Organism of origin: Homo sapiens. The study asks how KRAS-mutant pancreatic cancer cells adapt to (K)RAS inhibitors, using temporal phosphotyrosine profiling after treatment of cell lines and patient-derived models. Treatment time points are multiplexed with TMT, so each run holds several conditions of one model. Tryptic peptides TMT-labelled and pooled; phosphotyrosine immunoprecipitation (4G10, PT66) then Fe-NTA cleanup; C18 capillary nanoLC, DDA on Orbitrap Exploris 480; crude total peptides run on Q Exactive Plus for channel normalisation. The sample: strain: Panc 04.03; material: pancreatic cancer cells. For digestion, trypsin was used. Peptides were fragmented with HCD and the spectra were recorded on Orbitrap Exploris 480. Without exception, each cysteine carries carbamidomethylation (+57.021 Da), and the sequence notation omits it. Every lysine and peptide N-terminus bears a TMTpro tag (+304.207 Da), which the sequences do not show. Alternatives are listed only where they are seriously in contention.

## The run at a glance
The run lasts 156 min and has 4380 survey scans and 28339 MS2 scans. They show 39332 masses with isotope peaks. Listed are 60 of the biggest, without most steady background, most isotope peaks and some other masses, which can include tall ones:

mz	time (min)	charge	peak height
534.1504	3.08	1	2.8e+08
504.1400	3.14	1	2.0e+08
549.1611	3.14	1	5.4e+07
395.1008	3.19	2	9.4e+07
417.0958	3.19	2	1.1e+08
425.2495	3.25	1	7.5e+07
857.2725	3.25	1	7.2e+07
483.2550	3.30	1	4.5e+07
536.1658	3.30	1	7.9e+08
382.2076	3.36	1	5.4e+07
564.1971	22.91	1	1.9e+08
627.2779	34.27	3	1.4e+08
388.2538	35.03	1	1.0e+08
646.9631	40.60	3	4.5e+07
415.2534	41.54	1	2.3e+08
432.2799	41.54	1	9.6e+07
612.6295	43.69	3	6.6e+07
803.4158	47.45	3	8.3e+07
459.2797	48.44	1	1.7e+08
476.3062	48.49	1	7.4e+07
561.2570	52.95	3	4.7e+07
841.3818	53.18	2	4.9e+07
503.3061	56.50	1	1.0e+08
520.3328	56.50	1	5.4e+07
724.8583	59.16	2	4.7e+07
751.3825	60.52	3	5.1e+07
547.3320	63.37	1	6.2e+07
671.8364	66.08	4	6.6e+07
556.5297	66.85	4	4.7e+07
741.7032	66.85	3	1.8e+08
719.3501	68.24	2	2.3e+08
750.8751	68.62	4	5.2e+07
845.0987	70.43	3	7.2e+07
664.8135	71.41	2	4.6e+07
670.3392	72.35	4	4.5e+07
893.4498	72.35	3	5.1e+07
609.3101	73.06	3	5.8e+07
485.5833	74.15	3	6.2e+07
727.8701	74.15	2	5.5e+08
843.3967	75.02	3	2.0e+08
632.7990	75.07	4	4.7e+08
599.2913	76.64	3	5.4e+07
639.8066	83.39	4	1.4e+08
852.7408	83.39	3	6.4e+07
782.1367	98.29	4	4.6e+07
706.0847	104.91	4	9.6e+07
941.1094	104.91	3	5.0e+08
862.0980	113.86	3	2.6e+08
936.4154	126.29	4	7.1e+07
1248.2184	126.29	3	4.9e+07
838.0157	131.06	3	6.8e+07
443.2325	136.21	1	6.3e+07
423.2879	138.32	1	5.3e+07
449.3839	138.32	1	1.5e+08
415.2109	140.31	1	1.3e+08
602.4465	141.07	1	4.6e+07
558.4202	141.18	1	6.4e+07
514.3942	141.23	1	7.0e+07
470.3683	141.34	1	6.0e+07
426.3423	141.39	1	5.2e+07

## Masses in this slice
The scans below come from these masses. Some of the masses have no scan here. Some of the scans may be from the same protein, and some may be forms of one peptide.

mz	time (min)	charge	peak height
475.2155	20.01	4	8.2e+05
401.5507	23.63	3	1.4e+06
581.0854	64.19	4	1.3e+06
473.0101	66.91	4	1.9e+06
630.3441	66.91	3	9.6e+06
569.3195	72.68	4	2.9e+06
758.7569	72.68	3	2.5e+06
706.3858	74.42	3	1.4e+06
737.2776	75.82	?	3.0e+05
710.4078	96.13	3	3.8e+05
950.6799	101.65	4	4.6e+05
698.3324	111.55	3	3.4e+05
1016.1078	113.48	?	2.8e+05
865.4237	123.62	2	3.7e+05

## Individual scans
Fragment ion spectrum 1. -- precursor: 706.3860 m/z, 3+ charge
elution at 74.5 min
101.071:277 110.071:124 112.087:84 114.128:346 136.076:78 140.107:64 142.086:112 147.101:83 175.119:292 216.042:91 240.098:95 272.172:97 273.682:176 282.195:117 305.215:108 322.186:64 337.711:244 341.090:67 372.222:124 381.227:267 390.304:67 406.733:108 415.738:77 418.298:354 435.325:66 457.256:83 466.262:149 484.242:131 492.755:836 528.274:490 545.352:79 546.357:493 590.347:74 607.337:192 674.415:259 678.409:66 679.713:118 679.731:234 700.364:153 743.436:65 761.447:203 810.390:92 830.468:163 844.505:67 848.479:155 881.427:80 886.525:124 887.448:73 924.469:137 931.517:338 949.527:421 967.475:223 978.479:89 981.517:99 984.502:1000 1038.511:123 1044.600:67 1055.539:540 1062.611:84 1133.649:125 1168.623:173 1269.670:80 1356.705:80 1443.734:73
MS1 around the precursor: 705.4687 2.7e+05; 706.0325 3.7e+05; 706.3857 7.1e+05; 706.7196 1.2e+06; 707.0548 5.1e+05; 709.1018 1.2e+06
First choice: LQQSSTIAPY[Phospho]VTLRR
Match probability: 99%
Protein: Pleckstrin homology domain-containing family A member 7 (PLEKHA7, Q6IQ23)
Ions assigned:
m/z 101.07: Q immonium
m/z 112.09: R-NH3 immonium
m/z 136.08: Y immonium
m/z 175.12: y1
m/z 216.04: Y(ph) immonium
m/z 305.22: cleaved tag
m/z 341.09: internal-PY[Phospho]
m/z 390.30: a1
m/z 418.30: b1
m/z 484.24: y7-NH3 2+
m/z 492.76: y7 2+
m/z 528.27: y8 2+
m/z 545.35: y4
m/z 546.36: b2
m/z 674.42: b3
m/z 743.44: b4-H2O
m/z 761.45: b4
m/z 810.39: internal-PY[Phospho]VTLR
m/z 830.47: b5-H2O
m/z 848.48: b5
m/z 887.45: y6
m/z 931.52: b6-H2O
m/z 949.53: b6
m/z 967.48: y7-NH3
m/z 984.50: y7
m/z 1038.51: y8-NH3
m/z 1044.60: b7-H2O
m/z 1055.54: y8
m/z 1062.61: b7
m/z 1133.65: b8
m/z 1168.62: y9
m/z 1269.67: y10
m/z 1356.71: y11
m/z 1443.73: y12

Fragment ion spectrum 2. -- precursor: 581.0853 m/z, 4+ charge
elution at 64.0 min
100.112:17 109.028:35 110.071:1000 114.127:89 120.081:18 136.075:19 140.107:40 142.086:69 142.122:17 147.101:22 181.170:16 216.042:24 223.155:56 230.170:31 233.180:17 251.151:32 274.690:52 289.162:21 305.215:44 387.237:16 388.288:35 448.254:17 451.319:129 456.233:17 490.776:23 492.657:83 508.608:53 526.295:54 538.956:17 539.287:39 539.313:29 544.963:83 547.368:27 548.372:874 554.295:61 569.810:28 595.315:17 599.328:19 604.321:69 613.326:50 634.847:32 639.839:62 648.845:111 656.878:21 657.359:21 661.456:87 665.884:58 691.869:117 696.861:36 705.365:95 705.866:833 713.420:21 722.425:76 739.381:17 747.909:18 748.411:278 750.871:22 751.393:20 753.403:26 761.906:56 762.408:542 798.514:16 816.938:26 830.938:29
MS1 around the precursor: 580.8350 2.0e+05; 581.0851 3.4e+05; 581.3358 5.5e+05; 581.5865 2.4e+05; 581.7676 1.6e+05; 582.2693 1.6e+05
First choice: KY[Phospho]ASSANLHLPK
Match probability: 99%
Protein: Alpha-1-antiproteinase (SERPINA1, P34955, Bos taurus), a common contaminant
Ions assigned:
m/z 110.07: H immonium
m/z 136.08: Y immonium
m/z 216.04: Y(ph) immonium
m/z 223.16: internal-LH-CO
m/z 251.15: internal-LH
m/z 274.69: y2 2+
m/z 305.22: cleaved tag
m/z 451.32: y1
m/z 490.78: b2 2+
m/z 526.30: b3 2+
m/z 548.37: y2
m/z 554.30: b9 3+
m/z 569.81: b4 2+
m/z 604.32: b5-H2O 2+
m/z 613.33: b5 2+
m/z 639.84: b6-H2O 2+
m/z 648.85: b6 2+
m/z 661.46: y3
m/z 696.86: b7-H2O 2+
m/z 705.87: b7 2+
m/z 753.40: b8-H2O 2+
m/z 762.41: b8 2+
m/z 798.51: y4
m/z 830.94: b9 2+

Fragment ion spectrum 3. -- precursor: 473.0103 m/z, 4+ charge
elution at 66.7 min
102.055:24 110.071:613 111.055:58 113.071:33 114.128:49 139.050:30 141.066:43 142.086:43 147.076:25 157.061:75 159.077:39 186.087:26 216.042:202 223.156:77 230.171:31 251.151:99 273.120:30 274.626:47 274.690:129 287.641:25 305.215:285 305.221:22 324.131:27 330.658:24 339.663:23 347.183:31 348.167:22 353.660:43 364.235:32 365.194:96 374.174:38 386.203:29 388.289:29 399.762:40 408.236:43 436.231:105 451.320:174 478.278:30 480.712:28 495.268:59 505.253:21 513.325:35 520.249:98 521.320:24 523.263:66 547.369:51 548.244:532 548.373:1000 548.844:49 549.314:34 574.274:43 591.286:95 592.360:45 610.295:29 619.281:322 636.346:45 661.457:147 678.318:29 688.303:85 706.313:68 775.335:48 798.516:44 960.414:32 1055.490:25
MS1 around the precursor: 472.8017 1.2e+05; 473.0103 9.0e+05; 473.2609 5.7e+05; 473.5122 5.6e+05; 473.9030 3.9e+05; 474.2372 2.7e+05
Against scan 2, this peptide measures about 432.30 Da lighter. Shared peaks include scan 2's y1, y2, y2 2+, y3 and y4.
First choice: Y[Phospho]ASSANLHLPK
Match probability: 99%
Protein: Alpha-1-antiproteinase (SERPINA1, P34955, Bos taurus), a common contaminant
Ions assigned:
m/z 110.07: H immonium
m/z 141.07: internal-AS-H2O
m/z 159.08: internal-AS
m/z 186.09: internal-AN
m/z 216.04: Y(ph) immonium
m/z 223.16: internal-LH-CO
m/z 251.15: internal-LH
m/z 273.12: internal-SAN
m/z 274.69: y2 2+
m/z 305.22: cleaved tag
m/z 364.24: internal-LHL
m/z 365.19: internal-NLH
m/z 386.20: internal-SANL
m/z 399.76: y4 2+
m/z 436.23: internal-ANLH
m/z 451.32: y1
m/z 478.28: internal-NLHL
m/z 513.33: y6 2+
m/z 520.25: a1
m/z 548.24: b1
m/z 548.37: y2
m/z 548.84: y7 2+
m/z 591.29: a2
m/z 592.36: y8 2+
m/z 619.28: b2
m/z 661.46: y3
m/z 678.32: a3
m/z 688.30: b3-H2O
m/z 706.31: b3
m/z 775.34: b4-H2O
m/z 798.52: y4
m/z 960.41: b6-H2O

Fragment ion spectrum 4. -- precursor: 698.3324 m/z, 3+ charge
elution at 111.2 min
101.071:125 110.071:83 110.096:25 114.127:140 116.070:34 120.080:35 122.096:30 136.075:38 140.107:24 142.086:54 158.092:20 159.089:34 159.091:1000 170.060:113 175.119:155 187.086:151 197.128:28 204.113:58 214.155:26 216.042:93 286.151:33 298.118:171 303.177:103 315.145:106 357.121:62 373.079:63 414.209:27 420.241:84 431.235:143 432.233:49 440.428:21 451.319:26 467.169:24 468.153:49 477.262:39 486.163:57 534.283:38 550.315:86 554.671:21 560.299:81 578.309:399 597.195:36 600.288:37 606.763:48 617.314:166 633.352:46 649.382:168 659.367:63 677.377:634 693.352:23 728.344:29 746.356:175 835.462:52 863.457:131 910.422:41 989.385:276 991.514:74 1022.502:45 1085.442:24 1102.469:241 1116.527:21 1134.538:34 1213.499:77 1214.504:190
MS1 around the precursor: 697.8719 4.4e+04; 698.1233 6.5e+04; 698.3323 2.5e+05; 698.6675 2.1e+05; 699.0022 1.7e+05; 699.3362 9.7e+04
First choice: DGTVWQLY[Phospho]EWQQR
Match probability: 99%
Protein: Pleckstrin homology domain-containing family A member 7 (PLEKHA7, Q6IQ23)
Ions assigned:
m/z 101.07: Q immonium
m/z 136.08: Y immonium
m/z 158.09: y1-NH3
m/z 159.09: W immonium
m/z 175.12: y1
m/z 216.04: Y(ph) immonium
m/z 286.15: y2-NH3
m/z 303.18: y2
m/z 315.15: internal-WQ
m/z 357.12: internal-LY[Phospho]
m/z 373.08: internal-Y[Phospho]E
m/z 414.21: y3-NH3
m/z 420.24: b1
m/z 431.24: y3
m/z 468.15: internal-LY[Phospho]E-H2O
m/z 477.26: b2
m/z 486.16: internal-LY[Phospho]E
m/z 550.32: a3
m/z 560.30: b3-H2O
m/z 578.31: b3
m/z 600.29: y4-NH3
m/z 606.76: y8-H2O 2+
m/z 617.31: y4
m/z 649.38: a4
m/z 659.37: b4-H2O
m/z 677.38: b4
m/z 728.34: y5-H2O
m/z 746.36: y5
m/z 835.46: a5
m/z 863.46: b5
m/z 989.39: y6
m/z 991.51: b6
m/z 1085.44: y7-NH3
m/z 1102.47: y7
m/z 1213.50: y8-NH3

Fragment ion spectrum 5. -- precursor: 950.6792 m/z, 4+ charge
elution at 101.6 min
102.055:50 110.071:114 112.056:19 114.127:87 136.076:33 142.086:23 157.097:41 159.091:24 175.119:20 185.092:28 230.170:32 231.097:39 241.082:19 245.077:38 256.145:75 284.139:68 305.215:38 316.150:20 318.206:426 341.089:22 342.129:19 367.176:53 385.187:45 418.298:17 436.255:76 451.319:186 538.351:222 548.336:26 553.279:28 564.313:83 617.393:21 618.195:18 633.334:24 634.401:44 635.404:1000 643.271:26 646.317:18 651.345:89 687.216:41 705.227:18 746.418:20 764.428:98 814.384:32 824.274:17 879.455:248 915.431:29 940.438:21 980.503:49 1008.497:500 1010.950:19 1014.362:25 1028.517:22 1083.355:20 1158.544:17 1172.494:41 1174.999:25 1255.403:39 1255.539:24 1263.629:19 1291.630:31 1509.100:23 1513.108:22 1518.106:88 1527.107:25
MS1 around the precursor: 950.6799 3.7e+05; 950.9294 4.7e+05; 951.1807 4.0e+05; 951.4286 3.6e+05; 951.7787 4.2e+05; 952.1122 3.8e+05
First choice: MQSLDEPWTEEEGDGSDHPYY[Phospho]NSIPSK
Match probability: 45%
Other candidates: MQSLDEPWTEEEGDGSDHPY[Phospho]YNSIPSK (prob. 40%); something else (prob. 15%)
Protein: SHC-transforming protein 3 (SHC3, Q92529)
Ions assigned, assuming the first:
m/z 102.06: E immonium
m/z 110.07: H immonium
m/z 136.08: Y immonium
m/z 157.10: internal-PS-CO
m/z 159.09: W immonium
m/z 185.09: internal-PS
m/z 231.10: internal-TE
m/z 245.08: internal-DE
m/z 256.15: internal-PW-CO
m/z 284.14: internal-PW
m/z 305.22: cleaved tag
m/z 316.15: internal-SLD
m/z 318.21: y3 2+
m/z 342.13: internal-DEP
m/z 367.18: internal-PWT-H2O
m/z 385.19: internal-PWT
m/z 436.26: b1
m/z 451.32: y1
m/z 538.35: y2
m/z 564.31: b2
m/z 617.39: y3-H2O
m/z 618.20: internal-PYY[Phospho]N
m/z 633.33: b3-H2O
m/z 635.40: y3
m/z 643.27: internal-PWTEE
m/z 651.35: b3
m/z 705.23: internal-PYY[Phospho]NS
m/z 746.42: b4-H2O
m/z 764.43: b4
m/z 879.46: b5
m/z 980.50: a6
m/z 1008.50: b6
m/z 1010.95: y15 2+
m/z 1263.63: a8
m/z 1291.63: b8
m/z 1518.11: b23-NH3 2+

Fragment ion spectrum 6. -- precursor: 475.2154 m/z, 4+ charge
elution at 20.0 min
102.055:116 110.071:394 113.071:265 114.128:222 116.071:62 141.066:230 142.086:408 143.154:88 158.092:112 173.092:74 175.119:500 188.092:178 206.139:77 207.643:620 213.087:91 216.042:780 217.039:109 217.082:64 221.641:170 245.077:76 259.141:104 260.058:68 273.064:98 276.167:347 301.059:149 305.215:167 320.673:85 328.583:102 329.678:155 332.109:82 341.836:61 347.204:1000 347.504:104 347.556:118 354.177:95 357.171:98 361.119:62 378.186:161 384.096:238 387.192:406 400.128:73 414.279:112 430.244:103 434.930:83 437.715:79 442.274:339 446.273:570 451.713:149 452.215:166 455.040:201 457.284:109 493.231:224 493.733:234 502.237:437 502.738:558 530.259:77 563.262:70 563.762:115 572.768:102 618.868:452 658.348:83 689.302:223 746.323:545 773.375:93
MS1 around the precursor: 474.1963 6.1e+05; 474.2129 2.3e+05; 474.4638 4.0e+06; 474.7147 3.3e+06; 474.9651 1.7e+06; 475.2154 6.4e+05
First choice: HTDDEM[Oxidation]TGY[Phospho]VATR at M+2
Match probability: 90%
Protein: Mitogen-activated protein kinase 14 (MAPK14, Q16539)
Ions assigned:
m/z 102.06: E immonium
m/z 110.07: H immonium
m/z 158.09: y1-NH3
m/z 173.09: internal-AT
m/z 175.12: y1
m/z 216.04: Y(ph) immonium
m/z 217.08: internal-TD
m/z 221.64: b1 2+
m/z 245.08: internal-DE
m/z 259.14: y2-NH3
m/z 273.06: internal-GY[Phospho]-CO
m/z 276.17: y2
m/z 301.06: internal-GY[Phospho]
m/z 305.22: cleaved tag
m/z 320.67: b3-H2O 2+
m/z 329.68: b3 2+
m/z 332.11: internal-TDD
m/z 347.20: y3
m/z 378.19: b4-H2O 2+
m/z 387.19: b4 2+
m/z 400.13: internal-GY[Phospho]V
m/z 414.28: a1
m/z 442.27: b1
m/z 446.27: y4
m/z 451.71: b5 2+
m/z 452.22: b5 2+ isotope
m/z 658.35: b3
m/z 689.30: y5
m/z 746.32: y6
m/z 773.38: b4

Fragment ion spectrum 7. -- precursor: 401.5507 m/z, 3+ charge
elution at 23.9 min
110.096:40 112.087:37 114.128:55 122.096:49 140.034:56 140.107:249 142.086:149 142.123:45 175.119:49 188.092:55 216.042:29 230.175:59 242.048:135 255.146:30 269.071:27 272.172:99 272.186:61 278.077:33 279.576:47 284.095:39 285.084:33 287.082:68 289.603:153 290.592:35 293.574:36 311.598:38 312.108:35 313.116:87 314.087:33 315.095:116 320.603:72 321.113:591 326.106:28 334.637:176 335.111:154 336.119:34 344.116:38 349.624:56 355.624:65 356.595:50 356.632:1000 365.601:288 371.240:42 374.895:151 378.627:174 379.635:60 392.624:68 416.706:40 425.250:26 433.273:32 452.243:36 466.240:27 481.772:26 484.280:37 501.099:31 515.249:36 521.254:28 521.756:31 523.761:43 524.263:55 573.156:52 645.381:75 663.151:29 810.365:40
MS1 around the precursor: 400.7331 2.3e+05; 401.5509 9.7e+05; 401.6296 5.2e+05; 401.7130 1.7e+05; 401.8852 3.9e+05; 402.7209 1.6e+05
First choice: AGY[Phospho]RVPR
Match probability: 90%
Protein: Claudin-7 (CLDN7, O95471)
Ions assigned:
m/z 112.09: R-NH3 immonium
m/z 175.12: y1
m/z 216.04: Y(ph) immonium
m/z 255.15: y2-NH3
m/z 272.17: y2
m/z 371.24: y3
m/z 416.71: b4 2+
m/z 433.27: b2
m/z 466.24: b5 2+
m/z 810.37: y6-NH3

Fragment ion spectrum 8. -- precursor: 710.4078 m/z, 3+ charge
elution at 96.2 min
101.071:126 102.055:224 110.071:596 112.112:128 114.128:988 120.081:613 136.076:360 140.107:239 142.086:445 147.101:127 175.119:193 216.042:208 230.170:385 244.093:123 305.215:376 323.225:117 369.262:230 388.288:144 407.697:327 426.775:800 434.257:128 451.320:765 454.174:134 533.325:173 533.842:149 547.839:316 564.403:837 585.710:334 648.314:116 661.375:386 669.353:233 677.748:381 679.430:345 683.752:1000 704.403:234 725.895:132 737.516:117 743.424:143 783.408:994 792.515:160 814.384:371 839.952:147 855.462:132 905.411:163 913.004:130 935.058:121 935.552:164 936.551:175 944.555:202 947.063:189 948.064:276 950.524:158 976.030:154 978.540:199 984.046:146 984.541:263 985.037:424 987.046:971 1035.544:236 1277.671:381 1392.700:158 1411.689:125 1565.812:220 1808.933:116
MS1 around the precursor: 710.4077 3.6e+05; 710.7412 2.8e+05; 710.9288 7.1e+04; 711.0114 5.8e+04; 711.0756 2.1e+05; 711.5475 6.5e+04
First choice: KDLEY[Phospho]LDLK
Match probability: 99%
Protein: Pleckstrin homology domain-containing family A member 7 (PLEKHA7, Q6IQ23)
Ions assigned:
m/z 102.06: E immonium
m/z 136.08: Y immonium
m/z 216.04: Y(ph) immonium
m/z 305.22: cleaved tag
m/z 369.26: b1 2+
m/z 426.78: b2 2+
m/z 451.32: y1
m/z 547.84: b4 2+
m/z 564.40: y2
m/z 669.35: b5 2+
m/z 677.75: p-H3PO4 3+
m/z 679.43: y3
m/z 704.40: p-H2O 3+
m/z 725.90: b6 2+
m/z 737.52: b1
m/z 783.41: b7 2+
m/z 792.52: y4
m/z 839.95: b8 2+
m/z 1035.54: y5
m/z 1277.67: y7
m/z 1392.70: y8
m/z 1565.81: b7

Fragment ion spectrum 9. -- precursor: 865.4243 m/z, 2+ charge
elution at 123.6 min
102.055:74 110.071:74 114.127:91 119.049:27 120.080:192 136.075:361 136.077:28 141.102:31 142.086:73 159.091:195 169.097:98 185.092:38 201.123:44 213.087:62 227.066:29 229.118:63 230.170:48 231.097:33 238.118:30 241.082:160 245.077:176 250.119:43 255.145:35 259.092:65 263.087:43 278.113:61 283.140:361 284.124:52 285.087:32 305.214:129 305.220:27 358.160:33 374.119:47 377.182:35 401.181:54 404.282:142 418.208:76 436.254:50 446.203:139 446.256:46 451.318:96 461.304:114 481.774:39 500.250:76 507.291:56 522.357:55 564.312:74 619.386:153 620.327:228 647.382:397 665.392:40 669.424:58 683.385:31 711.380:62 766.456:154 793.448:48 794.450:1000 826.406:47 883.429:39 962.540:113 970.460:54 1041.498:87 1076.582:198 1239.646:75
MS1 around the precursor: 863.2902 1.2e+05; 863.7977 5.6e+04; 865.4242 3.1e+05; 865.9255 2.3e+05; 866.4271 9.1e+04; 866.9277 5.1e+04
First choice: VGWFPANYVEED
Match probability: 99%
Protein: Proto-oncogene vav (VAV1, P15498)
Ions assigned:
m/z 102.06: E immonium
m/z 120.08: F immonium
m/z 136.08: Y immonium
m/z 141.10: internal-PA-CO
m/z 159.09: W immonium
m/z 169.10: internal-PA
m/z 201.12: internal-VE-CO
m/z 229.12: internal-VE
m/z 231.10: internal-EE-CO
m/z 241.08: internal-EE-H2O
m/z 245.08: y2-H2O
m/z 250.12: internal-NY-CO
m/z 259.09: internal-EE
m/z 263.09: y2
m/z 278.11: internal-NY
m/z 283.14: internal-PAN
m/z 305.21: cleaved tag
m/z 358.16: internal-VEE
m/z 374.12: y3-H2O
m/z 377.18: internal-NYV
m/z 404.28: b1
m/z 446.20: internal-PANY
m/z 461.30: b2
m/z 619.39: a3
m/z 647.38: b3
m/z 766.46: a4
m/z 794.45: b4
m/z 962.54: b6
m/z 1076.58: b7
m/z 1239.65: b8

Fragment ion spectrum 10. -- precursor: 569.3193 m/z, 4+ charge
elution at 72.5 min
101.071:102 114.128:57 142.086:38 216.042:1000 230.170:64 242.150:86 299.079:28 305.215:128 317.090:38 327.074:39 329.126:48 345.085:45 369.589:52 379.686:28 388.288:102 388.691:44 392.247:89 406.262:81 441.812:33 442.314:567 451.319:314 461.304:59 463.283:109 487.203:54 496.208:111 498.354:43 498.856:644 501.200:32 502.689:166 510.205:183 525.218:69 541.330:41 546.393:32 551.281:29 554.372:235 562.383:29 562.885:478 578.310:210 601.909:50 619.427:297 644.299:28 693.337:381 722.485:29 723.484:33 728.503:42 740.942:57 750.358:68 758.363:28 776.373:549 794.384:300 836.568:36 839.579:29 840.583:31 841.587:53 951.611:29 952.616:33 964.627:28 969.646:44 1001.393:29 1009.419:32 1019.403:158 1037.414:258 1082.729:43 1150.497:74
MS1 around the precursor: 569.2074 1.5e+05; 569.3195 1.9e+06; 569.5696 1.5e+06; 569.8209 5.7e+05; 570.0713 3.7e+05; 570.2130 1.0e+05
First choice: SADDTY[Phospho]LQLKK
Match probability: 99%
Protein: Pleckstrin homology domain-containing family A member 7 (PLEKHA7, Q6IQ23)
Ions assigned:
m/z 101.07: Q immonium
m/z 216.04: Y(ph) immonium
m/z 242.15: internal-LQ
m/z 305.22: cleaved tag
m/z 317.09: internal-TY[Phospho]-CO
m/z 327.07: internal-TY[Phospho]-H2O
m/z 345.09: internal-TY[Phospho]
m/z 392.25: b1
m/z 442.31: y2 2+
m/z 451.32: y1
m/z 463.28: b2
m/z 498.86: y3 2+
m/z 546.39: internal-LK
m/z 554.37: y4-NH3 2+
m/z 562.89: y4 2+
m/z 578.31: b3
m/z 619.43: y5 2+
m/z 693.34: b4
m/z 740.94: y6 2+
m/z 776.37: b5-H2O
m/z 794.38: b5
m/z 1009.42: a6
m/z 1019.40: b6-H2O
m/z 1037.41: b6
m/z 1150.50: b7

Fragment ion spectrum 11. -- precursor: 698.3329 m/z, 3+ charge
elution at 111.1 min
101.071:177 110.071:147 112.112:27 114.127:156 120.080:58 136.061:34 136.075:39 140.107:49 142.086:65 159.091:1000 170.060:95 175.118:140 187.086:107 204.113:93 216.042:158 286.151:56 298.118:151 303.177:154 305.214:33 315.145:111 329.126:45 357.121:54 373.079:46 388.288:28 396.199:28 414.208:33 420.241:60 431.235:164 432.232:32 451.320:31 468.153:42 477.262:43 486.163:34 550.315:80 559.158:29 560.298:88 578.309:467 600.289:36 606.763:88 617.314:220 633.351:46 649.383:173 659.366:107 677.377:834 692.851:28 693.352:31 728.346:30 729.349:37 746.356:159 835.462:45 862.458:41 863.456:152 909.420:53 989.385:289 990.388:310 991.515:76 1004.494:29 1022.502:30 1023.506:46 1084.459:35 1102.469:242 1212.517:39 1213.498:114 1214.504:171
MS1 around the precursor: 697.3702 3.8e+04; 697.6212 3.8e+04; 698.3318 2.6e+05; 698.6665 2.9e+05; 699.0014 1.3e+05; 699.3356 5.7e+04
Same precursor as scan 4 and at about the same time. Recurring here: scan 4's b6, y1, y2, y3, y4, y5, y6 and y7.
First choice: DGTVWQLY[Phospho]EWQQR
Match probability: 99%
Protein: Pleckstrin homology domain-containing family A member 7 (PLEKHA7, Q6IQ23)
Ions assigned:
m/z 101.07: Q immonium
m/z 136.08: Y immonium
m/z 159.09: W immonium
m/z 175.12: y1
m/z 216.04: Y(ph) immonium
m/z 286.15: y2-NH3
m/z 303.18: y2
m/z 305.21: cleaved tag
m/z 315.15: internal-WQ
m/z 329.13: internal-LY[Phospho]-CO
m/z 357.12: internal-LY[Phospho]
m/z 373.08: internal-Y[Phospho]E
m/z 414.21: y3-NH3
m/z 420.24: b1
m/z 431.24: y3
m/z 468.15: internal-LY[Phospho]E-H2O
m/z 477.26: b2
m/z 486.16: internal-LY[Phospho]E
m/z 550.32: a3
m/z 559.16: internal-Y[Phospho]EW
m/z 560.30: b3-H2O
m/z 578.31: b3
m/z 600.29: y4-NH3
m/z 606.76: y8-H2O 2+
m/z 617.31: y4
m/z 649.38: a4
m/z 659.37: b4-H2O
m/z 677.38: b4
m/z 728.35: y5-H2O
m/z 746.36: y5
m/z 835.46: a5
m/z 863.46: b5
m/z 989.39: y6
m/z 990.39: y6 isotope
m/z 991.52: b6
m/z 1084.46: y7-H2O
m/z 1102.47: y7
m/z 1212.52: y8-H2O
m/z 1213.50: y8-NH3

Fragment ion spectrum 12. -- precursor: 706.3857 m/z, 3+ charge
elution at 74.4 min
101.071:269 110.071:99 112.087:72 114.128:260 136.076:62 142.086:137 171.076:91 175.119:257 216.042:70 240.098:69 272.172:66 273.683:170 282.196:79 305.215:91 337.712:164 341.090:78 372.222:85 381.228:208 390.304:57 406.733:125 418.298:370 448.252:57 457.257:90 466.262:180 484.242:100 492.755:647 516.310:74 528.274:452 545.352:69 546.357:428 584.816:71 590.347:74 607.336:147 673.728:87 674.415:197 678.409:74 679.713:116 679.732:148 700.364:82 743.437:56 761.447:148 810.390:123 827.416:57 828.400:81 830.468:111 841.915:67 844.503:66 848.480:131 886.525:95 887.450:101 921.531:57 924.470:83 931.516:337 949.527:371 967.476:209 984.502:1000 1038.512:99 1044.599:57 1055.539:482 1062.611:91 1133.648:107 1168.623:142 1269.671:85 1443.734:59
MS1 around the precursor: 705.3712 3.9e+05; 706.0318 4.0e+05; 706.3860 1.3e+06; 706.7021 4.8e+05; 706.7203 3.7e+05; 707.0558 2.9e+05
The same precursor as scan 1 and at about the same time. The peaks in common include scan 1's y6, y7, y7 2+, y8, y8 2+, y9, y10 and y12.
First choice: LQQSSTIAPY[Phospho]VTLRR
Match probability: 99%
Protein: Pleckstrin homology domain-containing family A member 7 (PLEKHA7, Q6IQ23)
Ions assigned:
m/z 101.07: Q immonium
m/z 112.09: R-NH3 immonium
m/z 136.08: Y immonium
m/z 175.12: y1
m/z 216.04: Y(ph) immonium
m/z 305.22: cleaved tag
m/z 341.09: internal-PY[Phospho]
m/z 390.30: a1
m/z 418.30: b1
m/z 484.24: y7-NH3 2+
m/z 492.76: y7 2+
m/z 528.27: y8 2+
m/z 545.35: y4
m/z 546.36: b2
m/z 584.82: y9 2+
m/z 673.73: p-H3PO4 3+
m/z 674.42: b3
m/z 743.44: b4-H2O
m/z 761.45: b4
m/z 810.39: internal-PY[Phospho]VTLR
m/z 830.47: b5-H2O
m/z 841.92: y14-NH3 2+
m/z 848.48: b5
m/z 887.45: y6
m/z 921.53: a6
m/z 931.52: b6-H2O
m/z 949.53: b6
m/z 967.48: y7-NH3
m/z 984.50: y7
m/z 1038.51: y8-NH3
m/z 1044.60: b7-H2O
m/z 1055.54: y8
m/z 1062.61: b7
m/z 1133.65: b8
m/z 1168.62: y9
m/z 1269.67: y10
m/z 1443.73: y12

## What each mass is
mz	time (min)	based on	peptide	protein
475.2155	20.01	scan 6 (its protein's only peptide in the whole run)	HTDDEM[Oxidation]TGY[Phospho]VATR at M+2	MAPK14 (rests on one peptide)
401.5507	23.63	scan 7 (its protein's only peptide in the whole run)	AGY[Phospho]RVPR	CLDN7 (rests on one peptide)
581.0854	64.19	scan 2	KY[Phospho]ASSANLHLPK	SERPINA1 of Bos taurus, a contaminant
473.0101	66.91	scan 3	Y[Phospho]ASSANLHLPK	SERPINA1 of Bos taurus, a contaminant
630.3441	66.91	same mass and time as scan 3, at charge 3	Y[Phospho]ASSANLHLPK	SERPINA1 of Bos taurus, a contaminant
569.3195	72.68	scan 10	SADDTY[Phospho]LQLKK	PLEKHA7
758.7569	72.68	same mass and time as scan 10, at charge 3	SADDTY[Phospho]LQLKK	PLEKHA7
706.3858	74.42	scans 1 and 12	LQQSSTIAPY[Phospho]VTLRR	PLEKHA7
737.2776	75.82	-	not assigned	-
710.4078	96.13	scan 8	KDLEY[Phospho]LDLK	PLEKHA7
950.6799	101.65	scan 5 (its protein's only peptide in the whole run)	MQSLDEPWTEEEGDGSDHPYY[Phospho]NSIPSK (site uncertain)	SHC3 (rests on one peptide)
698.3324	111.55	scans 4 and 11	DGTVWQLY[Phospho]EWQQR	PLEKHA7
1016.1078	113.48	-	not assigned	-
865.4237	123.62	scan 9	VGWFPANYVEED	VAV1

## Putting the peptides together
- Scans 1, 4, 8, 10, 11 and 12: 4 peptides of Pleckstrin homology domain-containing family A member 7 (PLEKHA7, Q6IQ23). These scans cover residues 517-529, 651-669 and 1026-1040 of its 1121 residues.
- Scans 2 and 3: 2 peptides of Alpha-1-antiproteinase (SERPINA1, P34955, Bos taurus), a common contaminant. These scans cover residues 301-312 of its 416 residues.